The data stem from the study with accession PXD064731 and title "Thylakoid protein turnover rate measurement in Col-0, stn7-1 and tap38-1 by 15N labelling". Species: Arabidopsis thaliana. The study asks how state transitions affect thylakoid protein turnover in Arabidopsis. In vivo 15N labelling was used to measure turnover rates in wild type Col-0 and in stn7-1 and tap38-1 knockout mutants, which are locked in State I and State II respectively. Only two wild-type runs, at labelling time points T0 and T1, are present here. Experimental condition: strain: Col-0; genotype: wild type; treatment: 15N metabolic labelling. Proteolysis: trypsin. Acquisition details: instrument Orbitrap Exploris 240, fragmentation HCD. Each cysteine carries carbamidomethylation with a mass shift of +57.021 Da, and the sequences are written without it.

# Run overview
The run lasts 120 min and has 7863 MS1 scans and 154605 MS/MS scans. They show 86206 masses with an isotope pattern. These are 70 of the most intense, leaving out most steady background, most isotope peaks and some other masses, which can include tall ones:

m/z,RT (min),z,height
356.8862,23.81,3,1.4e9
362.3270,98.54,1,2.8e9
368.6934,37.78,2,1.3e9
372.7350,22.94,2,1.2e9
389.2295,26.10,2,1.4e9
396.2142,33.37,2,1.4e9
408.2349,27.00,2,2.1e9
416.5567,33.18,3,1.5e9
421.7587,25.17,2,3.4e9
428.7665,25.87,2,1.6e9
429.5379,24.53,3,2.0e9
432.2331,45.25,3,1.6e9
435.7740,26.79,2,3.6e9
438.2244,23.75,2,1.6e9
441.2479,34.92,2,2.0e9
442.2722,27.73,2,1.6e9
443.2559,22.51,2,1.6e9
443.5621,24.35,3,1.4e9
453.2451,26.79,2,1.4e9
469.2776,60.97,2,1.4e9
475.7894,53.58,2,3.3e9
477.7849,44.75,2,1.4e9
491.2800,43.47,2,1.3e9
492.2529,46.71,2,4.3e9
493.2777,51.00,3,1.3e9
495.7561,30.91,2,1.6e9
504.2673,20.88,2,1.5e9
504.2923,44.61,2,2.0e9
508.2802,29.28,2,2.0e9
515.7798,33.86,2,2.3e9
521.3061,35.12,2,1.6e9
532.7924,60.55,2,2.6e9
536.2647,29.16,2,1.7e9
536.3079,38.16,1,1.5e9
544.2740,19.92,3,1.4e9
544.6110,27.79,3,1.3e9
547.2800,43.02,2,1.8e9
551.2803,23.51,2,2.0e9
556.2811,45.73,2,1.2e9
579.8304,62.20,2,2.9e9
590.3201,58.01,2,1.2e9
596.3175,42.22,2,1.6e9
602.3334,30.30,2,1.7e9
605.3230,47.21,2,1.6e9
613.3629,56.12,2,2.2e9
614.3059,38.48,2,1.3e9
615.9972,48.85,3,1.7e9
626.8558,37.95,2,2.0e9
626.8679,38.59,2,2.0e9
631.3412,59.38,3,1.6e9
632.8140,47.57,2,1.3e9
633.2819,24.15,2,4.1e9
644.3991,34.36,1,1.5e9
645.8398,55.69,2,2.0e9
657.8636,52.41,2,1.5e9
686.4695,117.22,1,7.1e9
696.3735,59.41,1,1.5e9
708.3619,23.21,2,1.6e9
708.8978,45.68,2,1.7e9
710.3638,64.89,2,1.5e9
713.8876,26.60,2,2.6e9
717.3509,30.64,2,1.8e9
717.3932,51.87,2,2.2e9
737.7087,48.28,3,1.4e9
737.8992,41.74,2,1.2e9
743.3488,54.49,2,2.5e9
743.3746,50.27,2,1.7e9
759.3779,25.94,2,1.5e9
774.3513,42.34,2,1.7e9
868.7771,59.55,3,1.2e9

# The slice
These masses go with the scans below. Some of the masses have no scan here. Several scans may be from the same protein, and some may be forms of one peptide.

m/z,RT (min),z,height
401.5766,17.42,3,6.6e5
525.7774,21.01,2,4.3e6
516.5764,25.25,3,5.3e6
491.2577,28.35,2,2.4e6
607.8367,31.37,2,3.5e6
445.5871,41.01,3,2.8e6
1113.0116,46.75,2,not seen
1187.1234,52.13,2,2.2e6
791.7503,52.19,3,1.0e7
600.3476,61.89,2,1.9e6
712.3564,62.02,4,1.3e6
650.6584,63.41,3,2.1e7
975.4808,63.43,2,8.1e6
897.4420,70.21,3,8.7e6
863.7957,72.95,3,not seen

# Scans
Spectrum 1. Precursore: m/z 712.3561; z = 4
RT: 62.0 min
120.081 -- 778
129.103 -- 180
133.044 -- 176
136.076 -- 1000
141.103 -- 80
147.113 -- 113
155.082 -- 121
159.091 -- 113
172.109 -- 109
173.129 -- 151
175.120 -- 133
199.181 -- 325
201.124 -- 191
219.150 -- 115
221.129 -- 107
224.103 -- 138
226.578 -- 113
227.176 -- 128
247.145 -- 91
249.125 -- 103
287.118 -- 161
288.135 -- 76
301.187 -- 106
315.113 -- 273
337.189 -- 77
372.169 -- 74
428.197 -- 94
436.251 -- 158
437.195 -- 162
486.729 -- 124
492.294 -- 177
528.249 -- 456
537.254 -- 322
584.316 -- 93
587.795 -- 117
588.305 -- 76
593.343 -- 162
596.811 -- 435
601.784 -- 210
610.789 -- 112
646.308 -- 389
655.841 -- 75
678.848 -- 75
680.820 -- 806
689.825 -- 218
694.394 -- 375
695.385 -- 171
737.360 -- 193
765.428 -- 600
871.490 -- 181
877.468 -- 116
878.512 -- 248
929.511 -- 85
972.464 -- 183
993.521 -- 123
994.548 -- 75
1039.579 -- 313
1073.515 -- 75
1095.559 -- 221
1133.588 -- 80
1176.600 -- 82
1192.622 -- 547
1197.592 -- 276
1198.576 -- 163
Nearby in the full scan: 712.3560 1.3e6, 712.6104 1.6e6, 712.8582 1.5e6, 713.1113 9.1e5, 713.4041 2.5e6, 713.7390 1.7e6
Suggested sequence: RYHEETGVTFASLYPGCIATTGLFR
Confidence in the match: near certain, 99%
Source protein: Protochlorophyllide reductase C, chloroplastic (PORC, O48741)
Assignments:
120.081 -- 778 [imm F]
129.103 -- 180 [n/a]
133.044 -- 176 [imm C(cam)]
136.076 -- 1000 [imm Y]
141.103 -- 80 [n/a]
147.113 -- 113 [n/a]
155.082 -- 121 [internal-PG]
159.091 -- 113 [n/a]
172.109 -- 109 [n/a]
173.129 -- 151 [internal-VT-28]
175.120 -- 133 [y1]
199.181 -- 325 [n/a]
201.124 -- 191 [internal-VT]
219.150 -- 115 [n/a]
221.129 -- 107 [internal-TF-28]
224.103 -- 138 [n/a]
226.578 -- 113 [n/a]
227.176 -- 128 [n/a]
247.145 -- 91 [n/a]
249.125 -- 103 [internal-TF]
287.118 -- 161 [n/a]
288.135 -- 76 [n/a]
301.187 -- 106 [n/a]
315.113 -- 273 [internal-PGC]
337.189 -- 77 [n/a]
372.169 -- 74 [n/a]
428.197 -- 94 [b7-18^2+]
436.251 -- 158 [n/a]
437.195 -- 162 [b7^2+]
486.729 -- 124 [b8^2+]
492.294 -- 177 [y4]
528.249 -- 456 [b9-18^2+]
537.254 -- 322 [b9^2+]
584.316 -- 93 [n/a]
587.795 -- 117 [n/a]
588.305 -- 76 [y11-17^2+]
593.343 -- 162 [y5]
596.811 -- 435 [y11^2+]
601.784 -- 210 [b10-18^2+]
610.789 -- 112 [b10^2+]
646.308 -- 389 [b11^2+]
655.841 -- 75 [n/a]
678.848 -- 75 [n/a]
680.820 -- 806 [b12-18^2+]
689.825 -- 218 [b12^2+]
694.394 -- 375 [y6]
695.385 -- 171 [n/a]
737.360 -- 193 [b13-18^2+]
765.428 -- 600 [y7]
871.490 -- 181 [n/a]
877.468 -- 116 [n/a]
878.512 -- 248 [y8]
929.511 -- 85 [n/a]
972.464 -- 183 [b8]
993.521 -- 123 [n/a]
994.548 -- 75 [n/a]
1039.579 -- 313 [n/a]
1073.515 -- 75 [b9]
1095.559 -- 221 [y10]
1133.588 -- 80 [n/a]
1176.600 -- 82 [n/a]
1192.622 -- 547 [y11]
1197.592 -- 276 [n/a]
1198.576 -- 163 [n/a]

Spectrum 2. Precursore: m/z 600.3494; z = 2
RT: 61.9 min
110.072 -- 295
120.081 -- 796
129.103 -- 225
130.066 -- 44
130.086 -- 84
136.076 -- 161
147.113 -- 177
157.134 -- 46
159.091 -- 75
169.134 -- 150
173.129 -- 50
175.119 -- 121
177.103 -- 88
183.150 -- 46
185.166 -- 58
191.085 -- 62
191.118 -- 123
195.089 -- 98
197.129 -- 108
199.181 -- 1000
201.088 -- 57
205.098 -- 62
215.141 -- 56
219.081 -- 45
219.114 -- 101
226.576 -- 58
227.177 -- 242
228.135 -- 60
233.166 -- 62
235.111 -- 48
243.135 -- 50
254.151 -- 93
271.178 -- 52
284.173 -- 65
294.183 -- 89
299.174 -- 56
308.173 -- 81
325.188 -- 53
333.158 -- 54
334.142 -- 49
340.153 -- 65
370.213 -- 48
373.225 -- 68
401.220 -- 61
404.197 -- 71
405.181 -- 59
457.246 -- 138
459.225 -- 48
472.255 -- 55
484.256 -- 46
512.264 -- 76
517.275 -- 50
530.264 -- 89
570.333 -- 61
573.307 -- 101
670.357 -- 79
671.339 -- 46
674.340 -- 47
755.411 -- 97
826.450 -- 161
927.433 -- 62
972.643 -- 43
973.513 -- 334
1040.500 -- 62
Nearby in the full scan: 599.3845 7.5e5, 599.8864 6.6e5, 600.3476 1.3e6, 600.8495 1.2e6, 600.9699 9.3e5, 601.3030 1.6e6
Suggested sequence: LIFANALYFK
Confidence in the match: near certain, 99%
Source protein: Serpin-ZX (At1g47710, Q9S7T8)
Assignments:
110.072 -- 295 [n/a]
120.081 -- 796 [imm F]
129.103 -- 225 [y1-18]
130.066 -- 44 [n/a]
130.086 -- 84 [y1-17]
136.076 -- 161 [imm Y]
147.113 -- 177 [y1]
157.134 -- 46 [n/a]
159.091 -- 75 [n/a]
169.134 -- 150 [n/a]
173.129 -- 50 [n/a]
175.119 -- 121 [n/a]
177.103 -- 88 [n/a]
183.150 -- 46 [n/a]
185.166 -- 58 [n/a]
191.085 -- 62 [n/a]
191.118 -- 123 [internal-FA-28]
195.089 -- 98 [n/a]
197.129 -- 108 [n/a]
199.181 -- 1000 [a2]
201.088 -- 57 [n/a]
205.098 -- 62 [n/a]
215.141 -- 56 [n/a]
219.081 -- 45 [n/a]
219.114 -- 101 [internal-FA]
226.576 -- 58 [n/a]
227.177 -- 242 [b2]
228.135 -- 60 [n/a]
233.166 -- 62 [n/a]
235.111 -- 48 [n/a]
243.135 -- 50 [n/a]
254.151 -- 93 [n/a]
271.178 -- 52 [n/a]
284.173 -- 65 [n/a]
294.183 -- 89 [y2]
299.174 -- 56 [internal-NAL]
308.173 -- 81 [n/a]
325.188 -- 53 [n/a]
333.158 -- 54 [internal-FAN]
334.142 -- 49 [n/a]
340.153 -- 65 [n/a]
370.213 -- 48 [internal-ANAL]
373.225 -- 68 [n/a]
401.220 -- 61 [n/a]
404.197 -- 71 [internal-FANA]
405.181 -- 59 [n/a]
457.246 -- 138 [y3]
459.225 -- 48 [n/a]
472.255 -- 55 [n/a]
484.256 -- 46 [n/a]
512.264 -- 76 [n/a]
517.275 -- 50 [n/a]
530.264 -- 89 [n/a]
570.333 -- 61 [y4]
573.307 -- 101 [n/a]
670.357 -- 79 [n/a]
671.339 -- 46 [n/a]
674.340 -- 47 [n/a]
755.411 -- 97 [y6]
826.450 -- 161 [y7]
927.433 -- 62 [n/a]
972.643 -- 43 [n/a]
973.513 -- 334 [y8]
1040.500 -- 62 [n/a]

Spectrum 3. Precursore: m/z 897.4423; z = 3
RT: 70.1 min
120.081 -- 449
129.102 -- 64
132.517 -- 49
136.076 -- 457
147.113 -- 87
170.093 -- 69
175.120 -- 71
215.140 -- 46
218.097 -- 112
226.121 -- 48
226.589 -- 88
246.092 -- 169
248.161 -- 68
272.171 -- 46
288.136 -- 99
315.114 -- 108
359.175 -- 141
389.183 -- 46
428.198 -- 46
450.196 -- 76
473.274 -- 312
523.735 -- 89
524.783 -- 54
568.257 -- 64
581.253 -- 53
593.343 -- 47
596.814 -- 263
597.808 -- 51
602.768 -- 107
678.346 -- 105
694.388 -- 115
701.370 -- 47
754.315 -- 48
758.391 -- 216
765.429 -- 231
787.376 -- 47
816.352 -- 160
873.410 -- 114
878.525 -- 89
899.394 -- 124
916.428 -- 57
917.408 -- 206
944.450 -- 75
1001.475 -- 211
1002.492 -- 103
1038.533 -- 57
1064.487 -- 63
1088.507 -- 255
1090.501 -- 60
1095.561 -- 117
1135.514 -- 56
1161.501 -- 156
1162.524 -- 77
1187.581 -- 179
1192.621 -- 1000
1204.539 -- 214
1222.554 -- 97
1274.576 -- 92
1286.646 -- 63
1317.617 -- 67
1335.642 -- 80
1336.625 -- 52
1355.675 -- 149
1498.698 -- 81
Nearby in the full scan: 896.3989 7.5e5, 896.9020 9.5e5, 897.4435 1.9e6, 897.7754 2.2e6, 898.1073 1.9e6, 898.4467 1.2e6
Compared with scan 1, the neutral mass is about 156.09 Da lighter. Recurring here: that scan's y1, y5, y6, y7, y8, y10, y11 and y11^2+. Shifted by that mass, divided by the ion's charge: scan 1's b9 to 917.408 (b8 here), b11^2+ to 568.257 (b10^2+ here).
Suggested sequence: YHEETGVTFASLYPGCIATTGLFR
Confidence in the match: near certain, 99%
Source protein: Protochlorophyllide reductase C, chloroplastic (PORC, O48741)
Assignments:
120.081 -- 449 [imm F]
129.102 -- 64 [n/a]
132.517 -- 49 [n/a]
136.076 -- 457 [imm Y]
147.113 -- 87 [n/a]
170.093 -- 69 [n/a]
175.120 -- 71 [y1]
215.140 -- 46 [n/a]
218.097 -- 112 [n/a]
226.121 -- 48 [n/a]
226.589 -- 88 [n/a]
246.092 -- 169 [n/a]
248.161 -- 68 [n/a]
272.171 -- 46 [n/a]
288.136 -- 99 [n/a]
315.114 -- 108 [internal-PGC]
359.175 -- 141 [n/a]
389.183 -- 46 [n/a]
428.198 -- 46 [internal-PGCI]
450.196 -- 76 [b8-18^2+]
473.274 -- 312 [n/a]
523.735 -- 89 [b9-18^2+]
524.783 -- 54 [n/a]
568.257 -- 64 [b10^2+]
581.253 -- 53 [n/a]
593.343 -- 47 [y5]
596.814 -- 263 [y11^2+]
597.808 -- 51 [n/a]
602.768 -- 107 [b11-18^2+]
678.346 -- 105 [y12^2+]
694.388 -- 115 [y6]
701.370 -- 47 [n/a]
754.315 -- 48 [n/a]
758.391 -- 216 [n/a]
765.429 -- 231 [y7]
787.376 -- 47 [n/a]
816.352 -- 160 [b7]
873.410 -- 114 [n/a]
878.525 -- 89 [y8]
899.394 -- 124 [b8-18]
916.428 -- 57 [n/a]
917.408 -- 206 [b8]
944.450 -- 75 [n/a]
1001.475 -- 211 [n/a]
1002.492 -- 103 [n/a]
1038.533 -- 57 [y9]
1064.487 -- 63 [b9]
1088.507 -- 255 [n/a]
1090.501 -- 60 [n/a]
1095.561 -- 117 [y10]
1135.514 -- 56 [b10]
1161.501 -- 156 [n/a]
1162.524 -- 77 [n/a]
1187.581 -- 179 [n/a]
1192.621 -- 1000 [y11]
1204.539 -- 214 [b11-18]
1222.554 -- 97 [b11]
1274.576 -- 92 [n/a]
1286.646 -- 63 [n/a]
1317.617 -- 67 [b12-18]
1335.642 -- 80 [b12]
1336.625 -- 52 [n/a]
1355.675 -- 149 [y12]
1498.698 -- 81 [b13]

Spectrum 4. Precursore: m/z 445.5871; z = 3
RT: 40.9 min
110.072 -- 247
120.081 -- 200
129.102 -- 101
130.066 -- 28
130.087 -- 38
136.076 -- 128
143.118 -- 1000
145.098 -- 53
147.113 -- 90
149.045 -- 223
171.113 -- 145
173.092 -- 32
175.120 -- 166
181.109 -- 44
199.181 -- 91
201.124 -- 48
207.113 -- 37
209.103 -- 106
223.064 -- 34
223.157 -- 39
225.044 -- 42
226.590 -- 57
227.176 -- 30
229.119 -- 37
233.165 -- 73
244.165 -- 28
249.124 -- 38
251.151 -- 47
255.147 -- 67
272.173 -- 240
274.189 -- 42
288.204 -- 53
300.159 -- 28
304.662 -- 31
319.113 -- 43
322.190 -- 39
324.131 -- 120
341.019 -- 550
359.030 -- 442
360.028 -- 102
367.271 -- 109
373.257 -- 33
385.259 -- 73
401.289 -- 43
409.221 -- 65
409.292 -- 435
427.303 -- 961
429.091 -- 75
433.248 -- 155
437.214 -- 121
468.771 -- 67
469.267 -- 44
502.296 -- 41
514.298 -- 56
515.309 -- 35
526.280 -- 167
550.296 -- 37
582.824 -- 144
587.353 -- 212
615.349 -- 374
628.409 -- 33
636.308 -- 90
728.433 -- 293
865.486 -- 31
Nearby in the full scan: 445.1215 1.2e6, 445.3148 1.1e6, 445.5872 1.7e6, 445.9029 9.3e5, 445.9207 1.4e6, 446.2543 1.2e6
Suggested sequence: GLIDAHITEIPR
Confidence in the match: near certain, 99%
Source protein: 1-aminocyclopropane-1-carboxylate oxidase homolog 6 (At1g04350, P93824)
Assignments:
110.072 -- 247 [imm H]
120.081 -- 200 [n/a]
129.102 -- 101 [n/a]
130.066 -- 28 [n/a]
130.087 -- 38 [n/a]
136.076 -- 128 [n/a]
143.118 -- 1000 [a2]
145.098 -- 53 [n/a]
147.113 -- 90 [n/a]
149.045 -- 223 [n/a]
171.113 -- 145 [b2]
173.092 -- 32 [n/a]
175.120 -- 166 [y1]
181.109 -- 44 [n/a]
199.181 -- 91 [n/a]
201.124 -- 48 [n/a]
207.113 -- 37 [n/a]
209.103 -- 106 [n/a]
223.064 -- 34 [n/a]
223.157 -- 39 [n/a]
225.044 -- 42 [n/a]
226.590 -- 57 [n/a]
227.176 -- 30 [n/a]
229.119 -- 37 [n/a]
233.165 -- 73 [n/a]
244.165 -- 28 [n/a]
249.124 -- 38 [n/a]
251.151 -- 47 [n/a]
255.147 -- 67 [y2-17]
272.173 -- 240 [y2]
274.189 -- 42 [n/a]
288.204 -- 53 [n/a]
300.159 -- 28 [internal-IDA]
304.662 -- 31 [n/a]
319.113 -- 43 [n/a]
322.190 -- 39 [internal-AHI]
324.131 -- 120 [internal-DAH]
341.019 -- 550 [n/a]
359.030 -- 442 [n/a]
360.028 -- 102 [n/a]
367.271 -- 109 [n/a]
373.257 -- 33 [n/a]
385.259 -- 73 [y3]
401.289 -- 43 [n/a]
409.221 -- 65 [n/a]
409.292 -- 435 [n/a]
427.303 -- 961 [n/a]
429.091 -- 75 [n/a]
433.248 -- 155 [y7^2+]
437.214 -- 121 [internal-IDAH]
468.771 -- 67 [y8^2+]
469.267 -- 44 [n/a]
502.296 -- 41 [n/a]
514.298 -- 56 [y4]
515.309 -- 35 [n/a]
526.280 -- 167 [y9^2+]
550.296 -- 37 [n/a]
582.824 -- 144 [y10^2+]
587.353 -- 212 [n/a]
615.349 -- 374 [y5]
628.409 -- 33 [n/a]
636.308 -- 90 [n/a]
728.433 -- 293 [y6]
865.486 -- 31 [y7]

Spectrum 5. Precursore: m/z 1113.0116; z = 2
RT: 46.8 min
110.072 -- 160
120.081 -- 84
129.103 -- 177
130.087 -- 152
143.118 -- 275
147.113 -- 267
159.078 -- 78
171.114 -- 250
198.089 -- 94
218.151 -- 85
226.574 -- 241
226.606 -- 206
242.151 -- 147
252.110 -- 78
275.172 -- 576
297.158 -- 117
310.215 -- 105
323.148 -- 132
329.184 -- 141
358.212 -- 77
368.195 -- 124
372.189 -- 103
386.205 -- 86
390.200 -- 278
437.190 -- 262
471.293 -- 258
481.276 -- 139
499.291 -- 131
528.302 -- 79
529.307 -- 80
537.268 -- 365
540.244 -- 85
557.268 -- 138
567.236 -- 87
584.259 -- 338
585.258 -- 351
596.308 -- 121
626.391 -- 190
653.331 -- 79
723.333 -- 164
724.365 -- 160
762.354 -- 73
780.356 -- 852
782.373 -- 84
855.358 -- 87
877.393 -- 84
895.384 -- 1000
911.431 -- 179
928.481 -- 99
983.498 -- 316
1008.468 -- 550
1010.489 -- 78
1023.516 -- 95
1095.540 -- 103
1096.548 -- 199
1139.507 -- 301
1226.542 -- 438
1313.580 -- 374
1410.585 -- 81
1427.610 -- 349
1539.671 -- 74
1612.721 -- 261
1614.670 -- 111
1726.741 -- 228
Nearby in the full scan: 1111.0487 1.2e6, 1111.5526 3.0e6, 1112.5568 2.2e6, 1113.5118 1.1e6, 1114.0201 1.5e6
Suggested sequence: GLASGLNGQNSSMIDGGEFDGAK
Confidence in the match: near certain, 99%
Source protein: Protochlorophyllide reductase C, chloroplastic (PORC, O48741)
Assignments:
110.072 -- 160 [n/a]
120.081 -- 84 [imm F]
129.103 -- 177 [y1-18]
130.087 -- 152 [y1-17]
143.118 -- 275 [a2]
147.113 -- 267 [y1]
159.078 -- 78 [internal-AS]
171.114 -- 250 [b2]
198.089 -- 94 [n/a]
218.151 -- 85 [y2]
226.574 -- 241 [n/a]
226.606 -- 206 [n/a]
242.151 -- 147 [b3]
252.110 -- 78 [n/a]
275.172 -- 576 [y3]
297.158 -- 117 [n/a]
310.215 -- 105 [n/a]
323.148 -- 132 [n/a]
329.184 -- 141 [b4]
358.212 -- 77 [a5]
368.195 -- 124 [b5-18]
372.189 -- 103 [y4-18]
386.205 -- 86 [b5]
390.200 -- 278 [y4]
437.190 -- 262 [n/a]
471.293 -- 258 [a6]
481.276 -- 139 [b6-18]
499.291 -- 131 [b6]
528.302 -- 79 [n/a]
529.307 -- 80 [n/a]
537.268 -- 365 [y5]
540.244 -- 85 [n/a]
557.268 -- 138 [n/a]
567.236 -- 87 [n/a]
584.259 -- 338 [n/a]
585.258 -- 351 [n/a]
596.308 -- 121 [b7-17]
626.391 -- 190 [n/a]
653.331 -- 79 [b8-17]
723.333 -- 164 [y7]
724.365 -- 160 [n/a]
762.354 -- 73 [n/a]
780.356 -- 852 [y8]
782.373 -- 84 [n/a]
855.358 -- 87 [y17-17^2+]
877.393 -- 84 [n/a]
895.384 -- 1000 [y9]
911.431 -- 179 [n/a]
928.481 -- 99 [n/a]
983.498 -- 316 [n/a]
1008.468 -- 550 [y10]
1010.489 -- 78 [n/a]
1023.516 -- 95 [n/a]
1095.540 -- 103 [n/a]
1096.548 -- 199 [n/a]
1139.507 -- 301 [y11]
1226.542 -- 438 [y12]
1313.580 -- 374 [y13]
1410.585 -- 81 [y14-17]
1427.610 -- 349 [y14]
1539.671 -- 74 [n/a]
1612.721 -- 261 [n/a]
1614.670 -- 111 [n/a]
1726.741 -- 228 [y17]

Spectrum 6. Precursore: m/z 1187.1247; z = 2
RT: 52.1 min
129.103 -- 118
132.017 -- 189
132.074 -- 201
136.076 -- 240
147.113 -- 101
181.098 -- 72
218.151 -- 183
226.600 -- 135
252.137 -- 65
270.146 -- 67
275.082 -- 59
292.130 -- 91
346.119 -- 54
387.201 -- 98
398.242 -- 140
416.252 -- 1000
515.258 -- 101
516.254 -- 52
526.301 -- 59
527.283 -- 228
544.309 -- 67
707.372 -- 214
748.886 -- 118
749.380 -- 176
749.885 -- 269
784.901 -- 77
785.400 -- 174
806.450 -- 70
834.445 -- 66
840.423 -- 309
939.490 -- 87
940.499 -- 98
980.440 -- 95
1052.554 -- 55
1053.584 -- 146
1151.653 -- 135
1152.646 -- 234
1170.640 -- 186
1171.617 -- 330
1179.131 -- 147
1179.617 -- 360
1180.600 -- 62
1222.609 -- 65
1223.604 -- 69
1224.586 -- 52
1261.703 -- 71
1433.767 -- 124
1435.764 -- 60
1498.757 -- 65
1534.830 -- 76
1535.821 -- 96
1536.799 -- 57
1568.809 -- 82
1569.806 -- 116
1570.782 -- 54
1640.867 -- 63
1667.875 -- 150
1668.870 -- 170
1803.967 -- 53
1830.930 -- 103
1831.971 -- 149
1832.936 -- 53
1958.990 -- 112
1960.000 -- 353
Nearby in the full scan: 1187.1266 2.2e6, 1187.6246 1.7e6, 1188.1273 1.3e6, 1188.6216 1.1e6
Suggested sequence: RTEQPLDVLVCNAAVYQPTAK
Confidence in the match: near certain, 99%
Source protein: Protochlorophyllide reductase C, chloroplastic (PORC, O48741)
Assignments:
129.103 -- 118 [y1-18]
132.017 -- 189 [n/a]
132.074 -- 201 [n/a]
136.076 -- 240 [imm Y]
147.113 -- 101 [y1]
181.098 -- 72 [n/a]
218.151 -- 183 [y2]
226.600 -- 135 [n/a]
252.137 -- 65 [internal-PTA-18]
270.146 -- 67 [internal-PTA]
275.082 -- 59 [n/a]
292.130 -- 91 [n/a]
346.119 -- 54 [internal-CNA]
387.201 -- 98 [b3]
398.242 -- 140 [y4-18]
416.252 -- 1000 [y4]
515.258 -- 101 [b4]
516.254 -- 52 [n/a]
526.301 -- 59 [y5-18]
527.283 -- 228 [y5-17]
544.309 -- 67 [y5]
707.372 -- 214 [y6]
748.886 -- 118 [b13^2+]
749.380 -- 176 [n/a]
749.885 -- 269 [n/a]
784.901 -- 77 [n/a]
785.400 -- 174 [n/a]
806.450 -- 70 [y7]
834.445 -- 66 [n/a]
840.423 -- 309 [b7]
939.490 -- 87 [b8]
940.499 -- 98 [b8 iso1]
980.440 -- 95 [n/a]
1052.554 -- 55 [n/a]
1053.584 -- 146 [n/a]
1151.653 -- 135 [b10]
1152.646 -- 234 [n/a]
1170.640 -- 186 [n/a]
1171.617 -- 330 [n/a]
1179.131 -- 147 [n/a]
1179.617 -- 360 [n/a]
1180.600 -- 62 [n/a]
1222.609 -- 65 [y11]
1223.604 -- 69 [y11 iso1]
1224.586 -- 52 [n/a]
1261.703 -- 71 [n/a]
1433.767 -- 124 [n/a]
1435.764 -- 60 [n/a]
1498.757 -- 65 [n/a]
1534.830 -- 76 [n/a]
1535.821 -- 96 [n/a]
1536.799 -- 57 [n/a]
1568.809 -- 82 [n/a]
1569.806 -- 116 [n/a]
1570.782 -- 54 [n/a]
1640.867 -- 63 [n/a]
1667.875 -- 150 [n/a]
1668.870 -- 170 [n/a]
1803.967 -- 53 [n/a]
1830.930 -- 103 [n/a]
1831.971 -- 149 [n/a]
1832.936 -- 53 [n/a]
1958.990 -- 112 [n/a]
1960.000 -- 353 [n/a]

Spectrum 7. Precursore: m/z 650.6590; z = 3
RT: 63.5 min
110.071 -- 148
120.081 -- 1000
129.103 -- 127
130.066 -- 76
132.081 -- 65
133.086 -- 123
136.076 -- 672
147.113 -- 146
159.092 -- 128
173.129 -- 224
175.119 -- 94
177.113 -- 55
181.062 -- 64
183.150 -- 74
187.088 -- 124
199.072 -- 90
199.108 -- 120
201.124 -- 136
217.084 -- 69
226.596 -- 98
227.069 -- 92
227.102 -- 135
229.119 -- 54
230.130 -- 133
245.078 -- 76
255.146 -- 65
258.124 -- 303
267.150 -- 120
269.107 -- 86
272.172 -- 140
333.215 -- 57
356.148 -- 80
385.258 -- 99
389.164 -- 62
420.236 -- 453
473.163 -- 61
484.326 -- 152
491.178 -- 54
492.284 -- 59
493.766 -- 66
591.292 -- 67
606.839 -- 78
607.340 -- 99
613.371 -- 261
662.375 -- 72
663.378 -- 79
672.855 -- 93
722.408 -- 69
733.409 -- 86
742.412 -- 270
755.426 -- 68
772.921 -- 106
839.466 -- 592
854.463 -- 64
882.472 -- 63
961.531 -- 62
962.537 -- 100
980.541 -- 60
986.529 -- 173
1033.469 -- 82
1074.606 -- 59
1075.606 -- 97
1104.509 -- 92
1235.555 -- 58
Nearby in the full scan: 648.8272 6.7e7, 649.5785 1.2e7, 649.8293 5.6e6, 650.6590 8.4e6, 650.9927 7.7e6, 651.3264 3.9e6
Suggested sequence: EDYTVMHLDLASLESVK
Confidence in the match: very likely, 90%
Source protein: Protochlorophyllide reductase C, chloroplastic (PORC, O48741)
Assignments:
110.071 -- 148 [imm H]
120.081 -- 1000 [n/a]
129.103 -- 127 [y1-18]
130.066 -- 76 [n/a]
132.081 -- 65 [n/a]
133.086 -- 123 [n/a]
136.076 -- 672 [imm Y]
147.113 -- 146 [y1]
159.092 -- 128 [n/a]
173.129 -- 224 [n/a]
175.119 -- 94 [n/a]
177.113 -- 55 [n/a]
181.062 -- 64 [n/a]
183.150 -- 74 [n/a]
187.088 -- 124 [n/a]
199.072 -- 90 [n/a]
199.108 -- 120 [n/a]
201.124 -- 136 [n/a]
217.084 -- 69 [a2]
226.596 -- 98 [n/a]
227.069 -- 92 [b2-18]
227.102 -- 135 [n/a]
229.119 -- 54 [n/a]
230.130 -- 133 [n/a]
245.078 -- 76 [b2]
255.146 -- 65 [n/a]
258.124 -- 303 [n/a]
267.150 -- 120 [n/a]
269.107 -- 86 [n/a]
272.172 -- 140 [n/a]
333.215 -- 57 [y3]
356.148 -- 80 [n/a]
385.258 -- 99 [n/a]
389.164 -- 62 [n/a]
420.236 -- 453 [n/a]
473.163 -- 61 [n/a]
484.326 -- 152 [n/a]
491.178 -- 54 [b4-18]
492.284 -- 59 [n/a]
493.766 -- 66 [n/a]
591.292 -- 67 [n/a]
606.839 -- 78 [n/a]
607.340 -- 99 [n/a]
613.371 -- 261 [n/a]
662.375 -- 72 [y6]
663.378 -- 79 [n/a]
672.855 -- 93 [n/a]
722.408 -- 69 [n/a]
733.409 -- 86 [y7]
742.412 -- 270 [n/a]
755.426 -- 68 [n/a]
772.921 -- 106 [n/a]
839.466 -- 592 [n/a]
854.463 -- 64 [n/a]
882.472 -- 63 [n/a]
961.531 -- 62 [y9]
962.537 -- 100 [n/a]
980.541 -- 60 [n/a]
986.529 -- 173 [n/a]
1033.469 -- 82 [n/a]
1074.606 -- 59 [y10]
1075.606 -- 97 [n/a]
1104.509 -- 92 [n/a]
1235.555 -- 58 [n/a]

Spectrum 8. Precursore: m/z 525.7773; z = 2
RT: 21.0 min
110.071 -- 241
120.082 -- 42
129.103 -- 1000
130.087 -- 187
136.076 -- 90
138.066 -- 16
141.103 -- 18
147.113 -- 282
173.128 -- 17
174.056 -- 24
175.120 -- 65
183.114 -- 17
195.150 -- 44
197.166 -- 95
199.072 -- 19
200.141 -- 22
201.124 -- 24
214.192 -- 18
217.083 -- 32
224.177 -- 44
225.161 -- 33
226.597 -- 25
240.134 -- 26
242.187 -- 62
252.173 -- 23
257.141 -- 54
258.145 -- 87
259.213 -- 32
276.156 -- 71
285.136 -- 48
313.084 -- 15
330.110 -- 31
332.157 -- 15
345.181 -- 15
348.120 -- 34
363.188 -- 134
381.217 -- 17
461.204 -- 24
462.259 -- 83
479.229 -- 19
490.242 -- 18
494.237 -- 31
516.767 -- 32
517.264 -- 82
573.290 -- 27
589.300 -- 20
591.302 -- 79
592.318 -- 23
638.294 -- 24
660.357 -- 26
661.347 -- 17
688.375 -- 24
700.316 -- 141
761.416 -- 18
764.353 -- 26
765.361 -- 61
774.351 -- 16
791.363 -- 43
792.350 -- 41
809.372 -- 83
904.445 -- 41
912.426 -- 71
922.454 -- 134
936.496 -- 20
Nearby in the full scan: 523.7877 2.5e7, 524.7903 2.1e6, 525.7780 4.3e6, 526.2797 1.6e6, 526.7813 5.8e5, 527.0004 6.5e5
Suggested sequence: KLW[Dioxidation]EVSEK
Confidence in the match: very likely, 90%
Source protein: Protochlorophyllide reductase C, chloroplastic (PORC, O48741)
Assignments:
110.071 -- 241 [n/a]
120.082 -- 42 [n/a]
129.103 -- 1000 [y1-18]
130.087 -- 187 [y1-17]
136.076 -- 90 [n/a]
138.066 -- 16 [n/a]
141.103 -- 18 [n/a]
147.113 -- 282 [y1]
173.128 -- 17 [n/a]
174.056 -- 24 [n/a]
175.120 -- 65 [n/a]
183.114 -- 17 [n/a]
195.150 -- 44 [n/a]
197.166 -- 95 [n/a]
199.072 -- 19 [n/a]
200.141 -- 22 [n/a]
201.124 -- 24 [n/a]
214.192 -- 18 [a2]
217.083 -- 32 [n/a]
224.177 -- 44 [b2-18]
225.161 -- 33 [b2-17]
226.597 -- 25 [n/a]
240.134 -- 26 [n/a]
242.187 -- 62 [b2]
252.173 -- 23 [n/a]
257.141 -- 54 [n/a]
258.145 -- 87 [y2-18]
259.213 -- 32 [n/a]
276.156 -- 71 [y2]
285.136 -- 48 [n/a]
313.084 -- 15 [n/a]
330.110 -- 31 [n/a]
332.157 -- 15 [n/a]
345.181 -- 15 [y3-18]
348.120 -- 34 [n/a]
363.188 -- 134 [y3]
381.217 -- 17 [n/a]
461.204 -- 24 [internal-LW[Dioxidation]E]
462.259 -- 83 [y4]
479.229 -- 19 [n/a]
490.242 -- 18 [n/a]
494.237 -- 31 [n/a]
516.767 -- 32 [n/a]
517.264 -- 82 [parent-17^2+]
573.290 -- 27 [y5-18]
589.300 -- 20 [b4]
591.302 -- 79 [y5]
592.318 -- 23 [n/a]
638.294 -- 24 [n/a]
660.357 -- 26 [n/a]
661.347 -- 17 [n/a]
688.375 -- 24 [b5]
700.316 -- 141 [n/a]
761.416 -- 18 [n/a]
764.353 -- 26 [n/a]
765.361 -- 61 [n/a]
774.351 -- 16 [n/a]
791.363 -- 43 [y6-18]
792.350 -- 41 [y6-17]
809.372 -- 83 [y6]
904.445 -- 41 [b7]
912.426 -- 71 [n/a]
922.454 -- 134 [y7]
936.496 -- 20 [n/a]

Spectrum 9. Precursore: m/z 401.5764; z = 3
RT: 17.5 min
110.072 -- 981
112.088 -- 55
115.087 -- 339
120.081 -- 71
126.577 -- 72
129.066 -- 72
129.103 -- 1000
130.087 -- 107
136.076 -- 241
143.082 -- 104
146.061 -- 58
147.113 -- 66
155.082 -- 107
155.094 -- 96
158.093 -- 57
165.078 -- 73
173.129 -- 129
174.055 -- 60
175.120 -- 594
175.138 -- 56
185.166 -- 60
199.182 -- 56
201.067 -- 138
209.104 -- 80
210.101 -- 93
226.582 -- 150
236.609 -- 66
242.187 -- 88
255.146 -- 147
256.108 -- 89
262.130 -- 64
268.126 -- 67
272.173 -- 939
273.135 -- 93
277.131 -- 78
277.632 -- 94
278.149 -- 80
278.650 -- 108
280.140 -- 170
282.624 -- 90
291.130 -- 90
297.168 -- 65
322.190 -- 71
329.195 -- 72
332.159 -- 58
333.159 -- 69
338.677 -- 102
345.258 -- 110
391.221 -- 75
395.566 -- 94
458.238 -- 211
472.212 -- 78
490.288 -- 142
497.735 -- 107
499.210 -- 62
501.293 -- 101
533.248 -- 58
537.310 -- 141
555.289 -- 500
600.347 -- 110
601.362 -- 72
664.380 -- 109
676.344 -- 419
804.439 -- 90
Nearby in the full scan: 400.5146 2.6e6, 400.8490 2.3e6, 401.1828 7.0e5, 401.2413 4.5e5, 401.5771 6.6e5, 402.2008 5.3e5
Suggested sequence: KGVLKPQEFR with an M+1 precursor
Confidence in the match: likely, 80%
Assignments:
110.072 -- 981 [n/a]
112.088 -- 55 [imm R-17]
115.087 -- 339 [n/a]
120.081 -- 71 [imm F]
126.577 -- 72 [n/a]
129.066 -- 72 [n/a]
129.103 -- 1000 [n/a]
130.087 -- 107 [n/a]
136.076 -- 241 [n/a]
143.082 -- 104 [n/a]
146.061 -- 58 [n/a]
147.113 -- 66 [n/a]
155.082 -- 107 [n/a]
155.094 -- 96 [n/a]
158.093 -- 57 [y1-17]
165.078 -- 73 [n/a]
173.129 -- 129 [n/a]
174.055 -- 60 [n/a]
175.120 -- 594 [y1]
175.138 -- 56 [n/a]
185.166 -- 60 [n/a]
199.182 -- 56 [n/a]
201.067 -- 138 [n/a]
209.104 -- 80 [n/a]
210.101 -- 93 [n/a]
226.582 -- 150 [n/a]
236.609 -- 66 [n/a]
242.187 -- 88 [n/a]
255.146 -- 147 [n/a]
256.108 -- 89 [n/a]
262.130 -- 64 [n/a]
268.126 -- 67 [n/a]
272.173 -- 939 [n/a]
273.135 -- 93 [n/a]
277.131 -- 78 [n/a]
277.632 -- 94 [n/a]
278.149 -- 80 [n/a]
278.650 -- 108 [n/a]
280.140 -- 170 [n/a]
282.624 -- 90 [n/a]
291.130 -- 90 [n/a]
297.168 -- 65 [n/a]
322.190 -- 71 [y2]
329.195 -- 72 [n/a]
332.159 -- 58 [n/a]
333.159 -- 69 [n/a]
338.677 -- 102 [y5^2+]
345.258 -- 110 [n/a]
391.221 -- 75 [n/a]
395.566 -- 94 [parent-17^3+]
458.238 -- 211 [n/a]
472.212 -- 78 [n/a]
490.288 -- 142 [n/a]
497.735 -- 107 [n/a]
499.210 -- 62 [n/a]
501.293 -- 101 [n/a]
533.248 -- 58 [n/a]
537.310 -- 141 [y9^2+]
555.289 -- 500 [n/a]
600.347 -- 110 [n/a]
601.362 -- 72 [parent^2+]
664.380 -- 109 [n/a]
676.344 -- 419 [y5]
804.439 -- 90 [y6]
Probable second peptide in the scan: RPHVIVATPGR [z=3] - y3 329.195, b3 391.221, b4 490.288, y6 600.347

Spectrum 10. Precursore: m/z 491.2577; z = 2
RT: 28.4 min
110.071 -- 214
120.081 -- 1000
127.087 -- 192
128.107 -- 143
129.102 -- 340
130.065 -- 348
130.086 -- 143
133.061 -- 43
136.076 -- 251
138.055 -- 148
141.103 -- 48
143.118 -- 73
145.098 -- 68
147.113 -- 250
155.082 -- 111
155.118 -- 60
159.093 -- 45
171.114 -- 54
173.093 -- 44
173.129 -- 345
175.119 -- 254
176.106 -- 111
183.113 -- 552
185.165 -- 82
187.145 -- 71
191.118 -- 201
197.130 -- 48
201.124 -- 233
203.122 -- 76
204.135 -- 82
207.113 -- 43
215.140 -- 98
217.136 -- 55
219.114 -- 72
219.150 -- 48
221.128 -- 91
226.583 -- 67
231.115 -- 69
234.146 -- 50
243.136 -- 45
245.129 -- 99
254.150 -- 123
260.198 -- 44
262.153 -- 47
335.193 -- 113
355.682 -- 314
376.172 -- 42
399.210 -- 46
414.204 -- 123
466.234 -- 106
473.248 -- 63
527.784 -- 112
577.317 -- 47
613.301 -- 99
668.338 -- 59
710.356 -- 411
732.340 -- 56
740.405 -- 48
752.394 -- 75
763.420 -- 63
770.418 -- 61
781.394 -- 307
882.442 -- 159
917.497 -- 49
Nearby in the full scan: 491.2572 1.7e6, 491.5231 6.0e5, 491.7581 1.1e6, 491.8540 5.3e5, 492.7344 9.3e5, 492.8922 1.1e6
Suggested sequence: VTAPFMTSK
Confidence in the match: near certain, 99%
Source protein: Serpin-ZX (At1g47710, Q9S7T8)
Assignments:
110.071 -- 214 [n/a]
120.081 -- 1000 [imm F]
127.087 -- 192 [n/a]
128.107 -- 143 [n/a]
129.102 -- 340 [y1-18]
130.065 -- 348 [n/a]
130.086 -- 143 [y1-17]
133.061 -- 43 [n/a]
136.076 -- 251 [n/a]
138.055 -- 148 [n/a]
141.103 -- 48 [n/a]
143.118 -- 73 [n/a]
145.098 -- 68 [internal-TA-28]
147.113 -- 250 [y1]
155.082 -- 111 [internal-TA-18]
155.118 -- 60 [n/a]
159.093 -- 45 [n/a]
171.114 -- 54 [n/a]
173.093 -- 44 [internal-TA]
173.129 -- 345 [a2]
175.119 -- 254 [n/a]
176.106 -- 111 [n/a]
183.113 -- 552 [b2-18]
185.165 -- 82 [n/a]
187.145 -- 71 [n/a]
191.118 -- 201 [n/a]
197.130 -- 48 [n/a]
201.124 -- 233 [b2]
203.122 -- 76 [n/a]
204.135 -- 82 [n/a]
207.113 -- 43 [n/a]
215.140 -- 98 [n/a]
217.136 -- 55 [internal-PF-28]
219.114 -- 72 [n/a]
219.150 -- 48 [n/a]
221.128 -- 91 [n/a]
226.583 -- 67 [n/a]
231.115 -- 69 [n/a]
234.146 -- 50 [y2]
243.136 -- 45 [n/a]
245.129 -- 99 [internal-PF]
254.150 -- 123 [b3-18]
260.198 -- 44 [n/a]
262.153 -- 47 [n/a]
335.193 -- 113 [y3]
355.682 -- 314 [y6^2+]
376.172 -- 42 [internal-PFM]
399.210 -- 46 [n/a]
414.204 -- 123 [n/a]
466.234 -- 106 [y4]
473.248 -- 63 [n/a]
527.784 -- 112 [n/a]
577.317 -- 47 [n/a]
613.301 -- 99 [y5]
668.338 -- 59 [n/a]
710.356 -- 411 [y6]
732.340 -- 56 [n/a]
740.405 -- 48 [n/a]
752.394 -- 75 [n/a]
763.420 -- 63 [n/a]
770.418 -- 61 [n/a]
781.394 -- 307 [y7]
882.442 -- 159 [y8]
917.497 -- 49 [n/a]

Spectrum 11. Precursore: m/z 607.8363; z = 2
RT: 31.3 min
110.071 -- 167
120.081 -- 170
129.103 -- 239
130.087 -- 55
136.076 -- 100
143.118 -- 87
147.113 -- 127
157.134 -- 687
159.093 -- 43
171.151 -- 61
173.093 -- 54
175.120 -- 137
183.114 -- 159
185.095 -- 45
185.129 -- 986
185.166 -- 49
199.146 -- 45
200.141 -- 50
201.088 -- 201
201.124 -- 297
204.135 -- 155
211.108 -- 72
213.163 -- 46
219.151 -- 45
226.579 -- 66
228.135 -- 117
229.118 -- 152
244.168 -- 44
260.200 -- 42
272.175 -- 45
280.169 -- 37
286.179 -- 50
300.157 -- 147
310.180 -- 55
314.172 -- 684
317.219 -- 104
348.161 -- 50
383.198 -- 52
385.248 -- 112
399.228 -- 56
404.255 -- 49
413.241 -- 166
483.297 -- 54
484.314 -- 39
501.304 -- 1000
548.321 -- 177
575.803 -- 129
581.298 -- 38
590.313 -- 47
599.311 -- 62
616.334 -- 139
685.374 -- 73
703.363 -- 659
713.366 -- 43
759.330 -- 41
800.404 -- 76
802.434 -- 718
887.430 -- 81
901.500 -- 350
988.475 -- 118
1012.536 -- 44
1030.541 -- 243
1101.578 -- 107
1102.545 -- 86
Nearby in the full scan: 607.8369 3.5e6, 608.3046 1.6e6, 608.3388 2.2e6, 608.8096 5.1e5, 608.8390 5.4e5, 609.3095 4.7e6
Suggested sequence: LAQ[Deamidated]VVSDPSLGK
Confidence in the match: near certain, 99%
Source protein: Protochlorophyllide reductase C, chloroplastic (PORC, O48741)
Assignments:
110.071 -- 167 [n/a]
120.081 -- 170 [n/a]
129.103 -- 239 [y1-18]
130.087 -- 55 [y1-17]
136.076 -- 100 [n/a]
143.118 -- 87 [n/a]
147.113 -- 127 [y1]
157.134 -- 687 [a2]
159.093 -- 43 [n/a]
171.151 -- 61 [internal-VV-28]
173.093 -- 54 [internal-AQ[Deamidated]-28]
175.120 -- 137 [n/a]
183.114 -- 159 [internal-SL-18]
185.095 -- 45 [n/a]
185.129 -- 986 [b2]
185.166 -- 49 [n/a]
199.146 -- 45 [internal-VV]
200.141 -- 50 [n/a]
201.088 -- 201 [internal-AQ[Deamidated]]
201.124 -- 297 [internal-SL]
204.135 -- 155 [y2]
211.108 -- 72 [n/a]
213.163 -- 46 [n/a]
219.151 -- 45 [n/a]
226.579 -- 66 [n/a]
228.135 -- 117 [n/a]
229.118 -- 152 [internal-Q[Deamidated]V]
244.168 -- 44 [n/a]
260.200 -- 42 [n/a]
272.175 -- 45 [n/a]
280.169 -- 37 [n/a]
286.179 -- 50 [a3]
300.157 -- 147 [y6-17^2+]
310.180 -- 55 [n/a]
314.172 -- 684 [b3]
317.219 -- 104 [y3]
348.161 -- 50 [n/a]
383.198 -- 52 [n/a]
385.248 -- 112 [a4]
399.228 -- 56 [internal-AQ[Deamidated]VV]
404.255 -- 49 [y4]
413.241 -- 166 [b4]
483.297 -- 54 [y5-18]
484.314 -- 39 [n/a]
501.304 -- 1000 [y5]
548.321 -- 177 [n/a]
575.803 -- 129 [n/a]
581.298 -- 38 [n/a]
590.313 -- 47 [n/a]
599.311 -- 62 [n/a]
616.334 -- 139 [y6]
685.374 -- 73 [n/a]
703.363 -- 659 [y7]
713.366 -- 43 [n/a]
759.330 -- 41 [n/a]
800.404 -- 76 [n/a]
802.434 -- 718 [y8]
887.430 -- 81 [n/a]
901.500 -- 350 [y9]
988.475 -- 118 [n/a]
1012.536 -- 44 [y10-18]
1030.541 -- 243 [y10]
1101.578 -- 107 [y11]
1102.545 -- 86 [n/a]

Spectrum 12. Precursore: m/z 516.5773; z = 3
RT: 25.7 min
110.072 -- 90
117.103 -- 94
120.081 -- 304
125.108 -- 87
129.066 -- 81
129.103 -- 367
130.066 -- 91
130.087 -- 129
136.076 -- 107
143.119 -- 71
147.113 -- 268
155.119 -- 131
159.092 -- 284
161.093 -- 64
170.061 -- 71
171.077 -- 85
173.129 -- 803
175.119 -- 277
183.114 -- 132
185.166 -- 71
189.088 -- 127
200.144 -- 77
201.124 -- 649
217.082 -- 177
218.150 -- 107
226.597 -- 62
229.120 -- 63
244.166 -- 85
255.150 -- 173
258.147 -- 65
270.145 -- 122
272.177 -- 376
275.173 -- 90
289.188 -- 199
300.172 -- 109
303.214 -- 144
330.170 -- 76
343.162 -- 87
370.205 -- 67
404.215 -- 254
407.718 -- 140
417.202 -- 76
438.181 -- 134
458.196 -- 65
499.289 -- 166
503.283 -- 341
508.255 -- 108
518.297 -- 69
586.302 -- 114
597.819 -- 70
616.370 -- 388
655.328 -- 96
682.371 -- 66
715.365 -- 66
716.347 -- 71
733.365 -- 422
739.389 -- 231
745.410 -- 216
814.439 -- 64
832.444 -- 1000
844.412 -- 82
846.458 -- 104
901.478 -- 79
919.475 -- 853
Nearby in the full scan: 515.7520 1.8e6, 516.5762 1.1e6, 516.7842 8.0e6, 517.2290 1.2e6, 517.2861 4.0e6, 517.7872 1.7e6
Suggested sequence: VCNMLTM[Oxidation]QELHR
Confidence in the match: toss-up, 40%
Other contenders: VCNM[Oxidation]LTMQELHR [long shot, 10%]
Too few site-determining ions to place the modification firmly.
Source protein: Protochlorophyllide reductase C, chloroplastic (PORC, O48741), if the peptide is right
Assignments for the first candidate:
110.072 -- 90 [imm H]
117.103 -- 94 [n/a]
120.081 -- 304 [n/a]
125.108 -- 87 [n/a]
129.066 -- 81 [n/a]
129.103 -- 367 [n/a]
130.066 -- 91 [n/a]
130.087 -- 129 [n/a]
136.076 -- 107 [n/a]
143.119 -- 71 [n/a]
147.113 -- 268 [n/a]
155.119 -- 131 [n/a]
159.092 -- 284 [n/a]
161.093 -- 64 [n/a]
170.061 -- 71 [n/a]
171.077 -- 85 [n/a]
173.129 -- 803 [n/a]
175.119 -- 277 [y1]
183.114 -- 132 [n/a]
185.166 -- 71 [n/a]
189.088 -- 127 [n/a]
200.144 -- 77 [n/a]
201.124 -- 649 [n/a]
217.082 -- 177 [n/a]
218.150 -- 107 [n/a]
226.597 -- 62 [n/a]
229.120 -- 63 [n/a]
244.166 -- 85 [n/a]
255.150 -- 173 [n/a]
258.147 -- 65 [n/a]
270.145 -- 122 [n/a]
272.177 -- 376 [n/a]
275.173 -- 90 [n/a]
289.188 -- 199 [n/a]
300.172 -- 109 [n/a]
303.214 -- 144 [n/a]
330.170 -- 76 [n/a]
343.162 -- 87 [n/a]
370.205 -- 67 [n/a]
404.215 -- 254 [n/a]
407.718 -- 140 [n/a]
417.202 -- 76 [n/a]
438.181 -- 134 [n/a]
458.196 -- 65 [n/a]
499.289 -- 166 [n/a]
503.283 -- 341 [n/a]
508.255 -- 108 [n/a]
518.297 -- 69 [n/a]
586.302 -- 114 [n/a]
597.819 -- 70 [n/a]
616.370 -- 388 [n/a]
655.328 -- 96 [n/a]
682.371 -- 66 [y5]
715.365 -- 66 [n/a]
716.347 -- 71 [n/a]
733.365 -- 422 [n/a]
739.389 -- 231 [n/a]
745.410 -- 216 [n/a]
814.439 -- 64 [n/a]
832.444 -- 1000 [n/a]
844.412 -- 82 [n/a]
846.458 -- 104 [n/a]
901.478 -- 79 [n/a]
919.475 -- 853 [n/a]
Probable second peptide in the scan: LSSELVDAAK [z=2] - y1 147.113, b2 201.124, y2 218.150, y3 289.188, y4 404.215, y5 503.283, y6 616.370, y7 745.410, y8 832.444, y9 919.475

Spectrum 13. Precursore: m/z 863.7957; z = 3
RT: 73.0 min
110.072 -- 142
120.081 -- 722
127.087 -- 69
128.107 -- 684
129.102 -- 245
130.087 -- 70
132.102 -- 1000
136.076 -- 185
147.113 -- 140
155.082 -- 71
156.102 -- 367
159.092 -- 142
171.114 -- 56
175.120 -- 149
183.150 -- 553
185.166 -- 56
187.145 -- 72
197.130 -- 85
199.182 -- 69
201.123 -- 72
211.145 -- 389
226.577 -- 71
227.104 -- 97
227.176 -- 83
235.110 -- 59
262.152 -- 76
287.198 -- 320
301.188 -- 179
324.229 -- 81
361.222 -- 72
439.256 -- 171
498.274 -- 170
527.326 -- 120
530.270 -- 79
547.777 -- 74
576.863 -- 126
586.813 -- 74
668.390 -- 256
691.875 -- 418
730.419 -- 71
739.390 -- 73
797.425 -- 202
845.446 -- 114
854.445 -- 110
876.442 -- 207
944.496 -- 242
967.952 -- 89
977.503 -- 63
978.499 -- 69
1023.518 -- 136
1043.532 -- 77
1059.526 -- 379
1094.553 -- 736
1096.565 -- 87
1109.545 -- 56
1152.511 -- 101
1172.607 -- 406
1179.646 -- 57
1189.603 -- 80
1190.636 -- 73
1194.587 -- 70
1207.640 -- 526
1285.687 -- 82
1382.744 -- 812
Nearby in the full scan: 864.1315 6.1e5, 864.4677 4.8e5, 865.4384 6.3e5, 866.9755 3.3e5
Suggested sequence: KPFVSTTDFAIPIIDFEGLHVSR
Confidence in the match: near certain, 99%
Source protein: 1-aminocyclopropane-1-carboxylate oxidase homolog 6 (At1g04350, P93824)
Assignments:
110.072 -- 142 [imm H]
120.081 -- 722 [imm F]
127.087 -- 69 [n/a]
128.107 -- 684 [n/a]
129.102 -- 245 [n/a]
130.087 -- 70 [n/a]
132.102 -- 1000 [n/a]
136.076 -- 185 [n/a]
147.113 -- 140 [n/a]
155.082 -- 71 [n/a]
156.102 -- 367 [n/a]
159.092 -- 142 [n/a]
171.114 -- 56 [internal-GL]
175.120 -- 149 [y1]
183.150 -- 553 [internal-IP-28]
185.166 -- 56 [n/a]
187.145 -- 72 [n/a]
197.130 -- 85 [n/a]
199.182 -- 69 [internal-II-28]
201.123 -- 72 [n/a]
211.145 -- 389 [internal-IP]
226.577 -- 71 [n/a]
227.104 -- 97 [n/a]
227.176 -- 83 [internal-II]
235.110 -- 59 [n/a]
262.152 -- 76 [y2]
287.198 -- 320 [n/a]
301.188 -- 179 [n/a]
324.229 -- 81 [internal-IPI]
361.222 -- 72 [y3]
439.256 -- 171 [internal-PIID]
498.274 -- 170 [y4]
527.326 -- 120 [n/a]
530.270 -- 79 [y9^2+]
547.777 -- 74 [b10^2+]
576.863 -- 126 [n/a]
586.813 -- 74 [y10^2+]
668.390 -- 256 [y6]
691.875 -- 418 [y12^2+]
730.419 -- 71 [n/a]
739.390 -- 73 [n/a]
797.425 -- 202 [y7]
845.446 -- 114 [n/a]
854.445 -- 110 [n/a]
876.442 -- 207 [b8]
944.496 -- 242 [y8]
967.952 -- 89 [n/a]
977.503 -- 63 [n/a]
978.499 -- 69 [n/a]
1023.518 -- 136 [b9]
1043.532 -- 77 [n/a]
1059.526 -- 379 [y9]
1094.553 -- 736 [b10]
1096.565 -- 87 [n/a]
1109.545 -- 56 [n/a]
1152.511 -- 101 [n/a]
1172.607 -- 406 [y10]
1179.646 -- 57 [a11]
1189.603 -- 80 [b11-18]
1190.636 -- 73 [n/a]
1194.587 -- 70 [n/a]
1207.640 -- 526 [b11]
1285.687 -- 82 [y11]
1382.744 -- 812 [y12]

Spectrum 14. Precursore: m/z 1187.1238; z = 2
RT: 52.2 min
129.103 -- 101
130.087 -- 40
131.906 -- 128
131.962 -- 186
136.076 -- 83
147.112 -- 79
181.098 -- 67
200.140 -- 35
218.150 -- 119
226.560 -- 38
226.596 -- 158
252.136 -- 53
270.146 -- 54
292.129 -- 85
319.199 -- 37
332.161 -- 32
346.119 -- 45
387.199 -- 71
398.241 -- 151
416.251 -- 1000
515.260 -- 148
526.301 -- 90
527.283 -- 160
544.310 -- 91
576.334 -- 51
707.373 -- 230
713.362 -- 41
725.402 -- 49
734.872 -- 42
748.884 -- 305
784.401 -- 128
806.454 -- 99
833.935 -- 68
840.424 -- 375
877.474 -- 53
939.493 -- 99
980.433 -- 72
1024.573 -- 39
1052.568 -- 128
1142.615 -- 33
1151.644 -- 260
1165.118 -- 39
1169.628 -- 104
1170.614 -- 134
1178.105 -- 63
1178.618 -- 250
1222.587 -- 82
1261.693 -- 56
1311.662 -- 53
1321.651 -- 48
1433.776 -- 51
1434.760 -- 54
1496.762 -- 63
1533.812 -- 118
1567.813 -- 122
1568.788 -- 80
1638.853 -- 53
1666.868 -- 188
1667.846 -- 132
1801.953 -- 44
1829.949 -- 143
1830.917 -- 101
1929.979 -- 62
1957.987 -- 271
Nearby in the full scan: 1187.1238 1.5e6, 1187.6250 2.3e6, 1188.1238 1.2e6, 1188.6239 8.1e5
Same precursor as scan 6 and at about the same time. Shared peaks include scan 6's b13^2+, y1, y2, y4, y5, y6, y7 and y11.
Suggested sequence: RTEQPLDVLVCNAAVYQPTAK
Confidence in the match: near certain, 99%
Source protein: Protochlorophyllide reductase C, chloroplastic (PORC, O48741)
Assignments:
129.103 -- 101 [y1-18]
130.087 -- 40 [y1-17]
131.906 -- 128 [n/a]
131.962 -- 186 [n/a]
136.076 -- 83 [imm Y]
147.112 -- 79 [y1]
181.098 -- 67 [n/a]
200.140 -- 35 [y2-18]
218.150 -- 119 [y2]
226.560 -- 38 [n/a]
226.596 -- 158 [n/a]
252.136 -- 53 [internal-PTA-18]
270.146 -- 54 [internal-PTA]
292.129 -- 85 [internal-YQ]
319.199 -- 37 [y3]
332.161 -- 32 [n/a]
346.119 -- 45 [internal-CNA]
387.199 -- 71 [b3]
398.241 -- 151 [y4-18]
416.251 -- 1000 [y4]
515.260 -- 148 [b4]
526.301 -- 90 [y5-18]
527.283 -- 160 [y5-17]
544.310 -- 91 [y5]
576.334 -- 51 [b10^2+]
707.373 -- 230 [y6]
713.362 -- 41 [b12^2+]
725.402 -- 49 [b6]
734.872 -- 42 [n/a]
748.884 -- 305 [b13^2+]
784.401 -- 128 [b14^2+]
806.454 -- 99 [y7]
833.935 -- 68 [b15^2+]
840.424 -- 375 [b7]
877.474 -- 53 [y8]
939.493 -- 99 [b8]
980.433 -- 72 [n/a]
1024.573 -- 39 [n/a]
1052.568 -- 128 [b9]
1142.615 -- 33 [n/a]
1151.644 -- 260 [b10]
1165.118 -- 39 [n/a]
1169.628 -- 104 [n/a]
1170.614 -- 134 [n/a]
1178.105 -- 63 [parent-18^2+]
1178.618 -- 250 [parent-17^2+]
1222.587 -- 82 [y11]
1261.693 -- 56 [n/a]
1311.662 -- 53 [b11]
1321.651 -- 48 [y12]
1433.776 -- 51 [n/a]
1434.760 -- 54 [y13]
1496.762 -- 63 [b13]
1533.812 -- 118 [y14]
1567.813 -- 122 [b14]
1568.788 -- 80 [n/a]
1638.853 -- 53 [n/a]
1666.868 -- 188 [b15]
1667.846 -- 132 [n/a]
1801.953 -- 44 [n/a]
1829.949 -- 143 [b16]
1830.917 -- 101 [n/a]
1929.979 -- 62 [a17]
1957.987 -- 271 [b17]

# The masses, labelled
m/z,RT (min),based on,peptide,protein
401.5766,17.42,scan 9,KGVLKPQEFR with an M+1 precursor (uncertain),-
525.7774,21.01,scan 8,KLW[Dioxidation]EVSEK,PORC
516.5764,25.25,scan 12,VCNMLTM[Oxidation]QELHR (only a guess),"PORC, if the peptide is right"
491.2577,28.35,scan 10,VTAPFMTSK,At1g47710
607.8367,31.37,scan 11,LAQ[Deamidated]VVSDPSLGK,PORC
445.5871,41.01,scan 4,GLIDAHITEIPR,At1g04350
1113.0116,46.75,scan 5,GLASGLNGQNSSMIDGGEFDGAK,PORC
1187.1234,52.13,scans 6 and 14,RTEQPLDVLVCNAAVYQPTAK,PORC
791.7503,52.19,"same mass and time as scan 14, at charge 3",RTEQPLDVLVCNAAVYQPTAK,PORC
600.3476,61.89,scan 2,LIFANALYFK,At1g47710
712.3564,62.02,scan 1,RYHEETGVTFASLYPGCIATTGLFR,PORC
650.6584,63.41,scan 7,EDYTVMHLDLASLESVK,PORC
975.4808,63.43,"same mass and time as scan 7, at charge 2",EDYTVMHLDLASLESVK,PORC
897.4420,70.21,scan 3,YHEETGVTFASLYPGCIATTGLFR,PORC
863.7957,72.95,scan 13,KPFVSTTDFAIPIIDFEGLHVSR,At1g04350

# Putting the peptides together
- Scans 1, 3, 5, 6, 7, 8, 11 and 14: 7 peptides of Protochlorophyllide reductase C, chloroplastic (PORC, O48741). These scans cover residues 139-155, 163-183, 252-274, 293-317, 348-359 and 389-396 of its 401 residues. Scan 12 may belong here too.
- Scans 2 and 10: 2 peptides of Serpin-ZX (At1g47710, Q9S7T8). These scans cover residues 165-174 and 199-207 of its 391 residues.
- Scans 4 and 13: 2 peptides of 1-aminocyclopropane-1-carboxylate oxidase homolog 6 (At1g04350, P93824). These scans cover residues 24-35 and 48-70 of its 360 residues.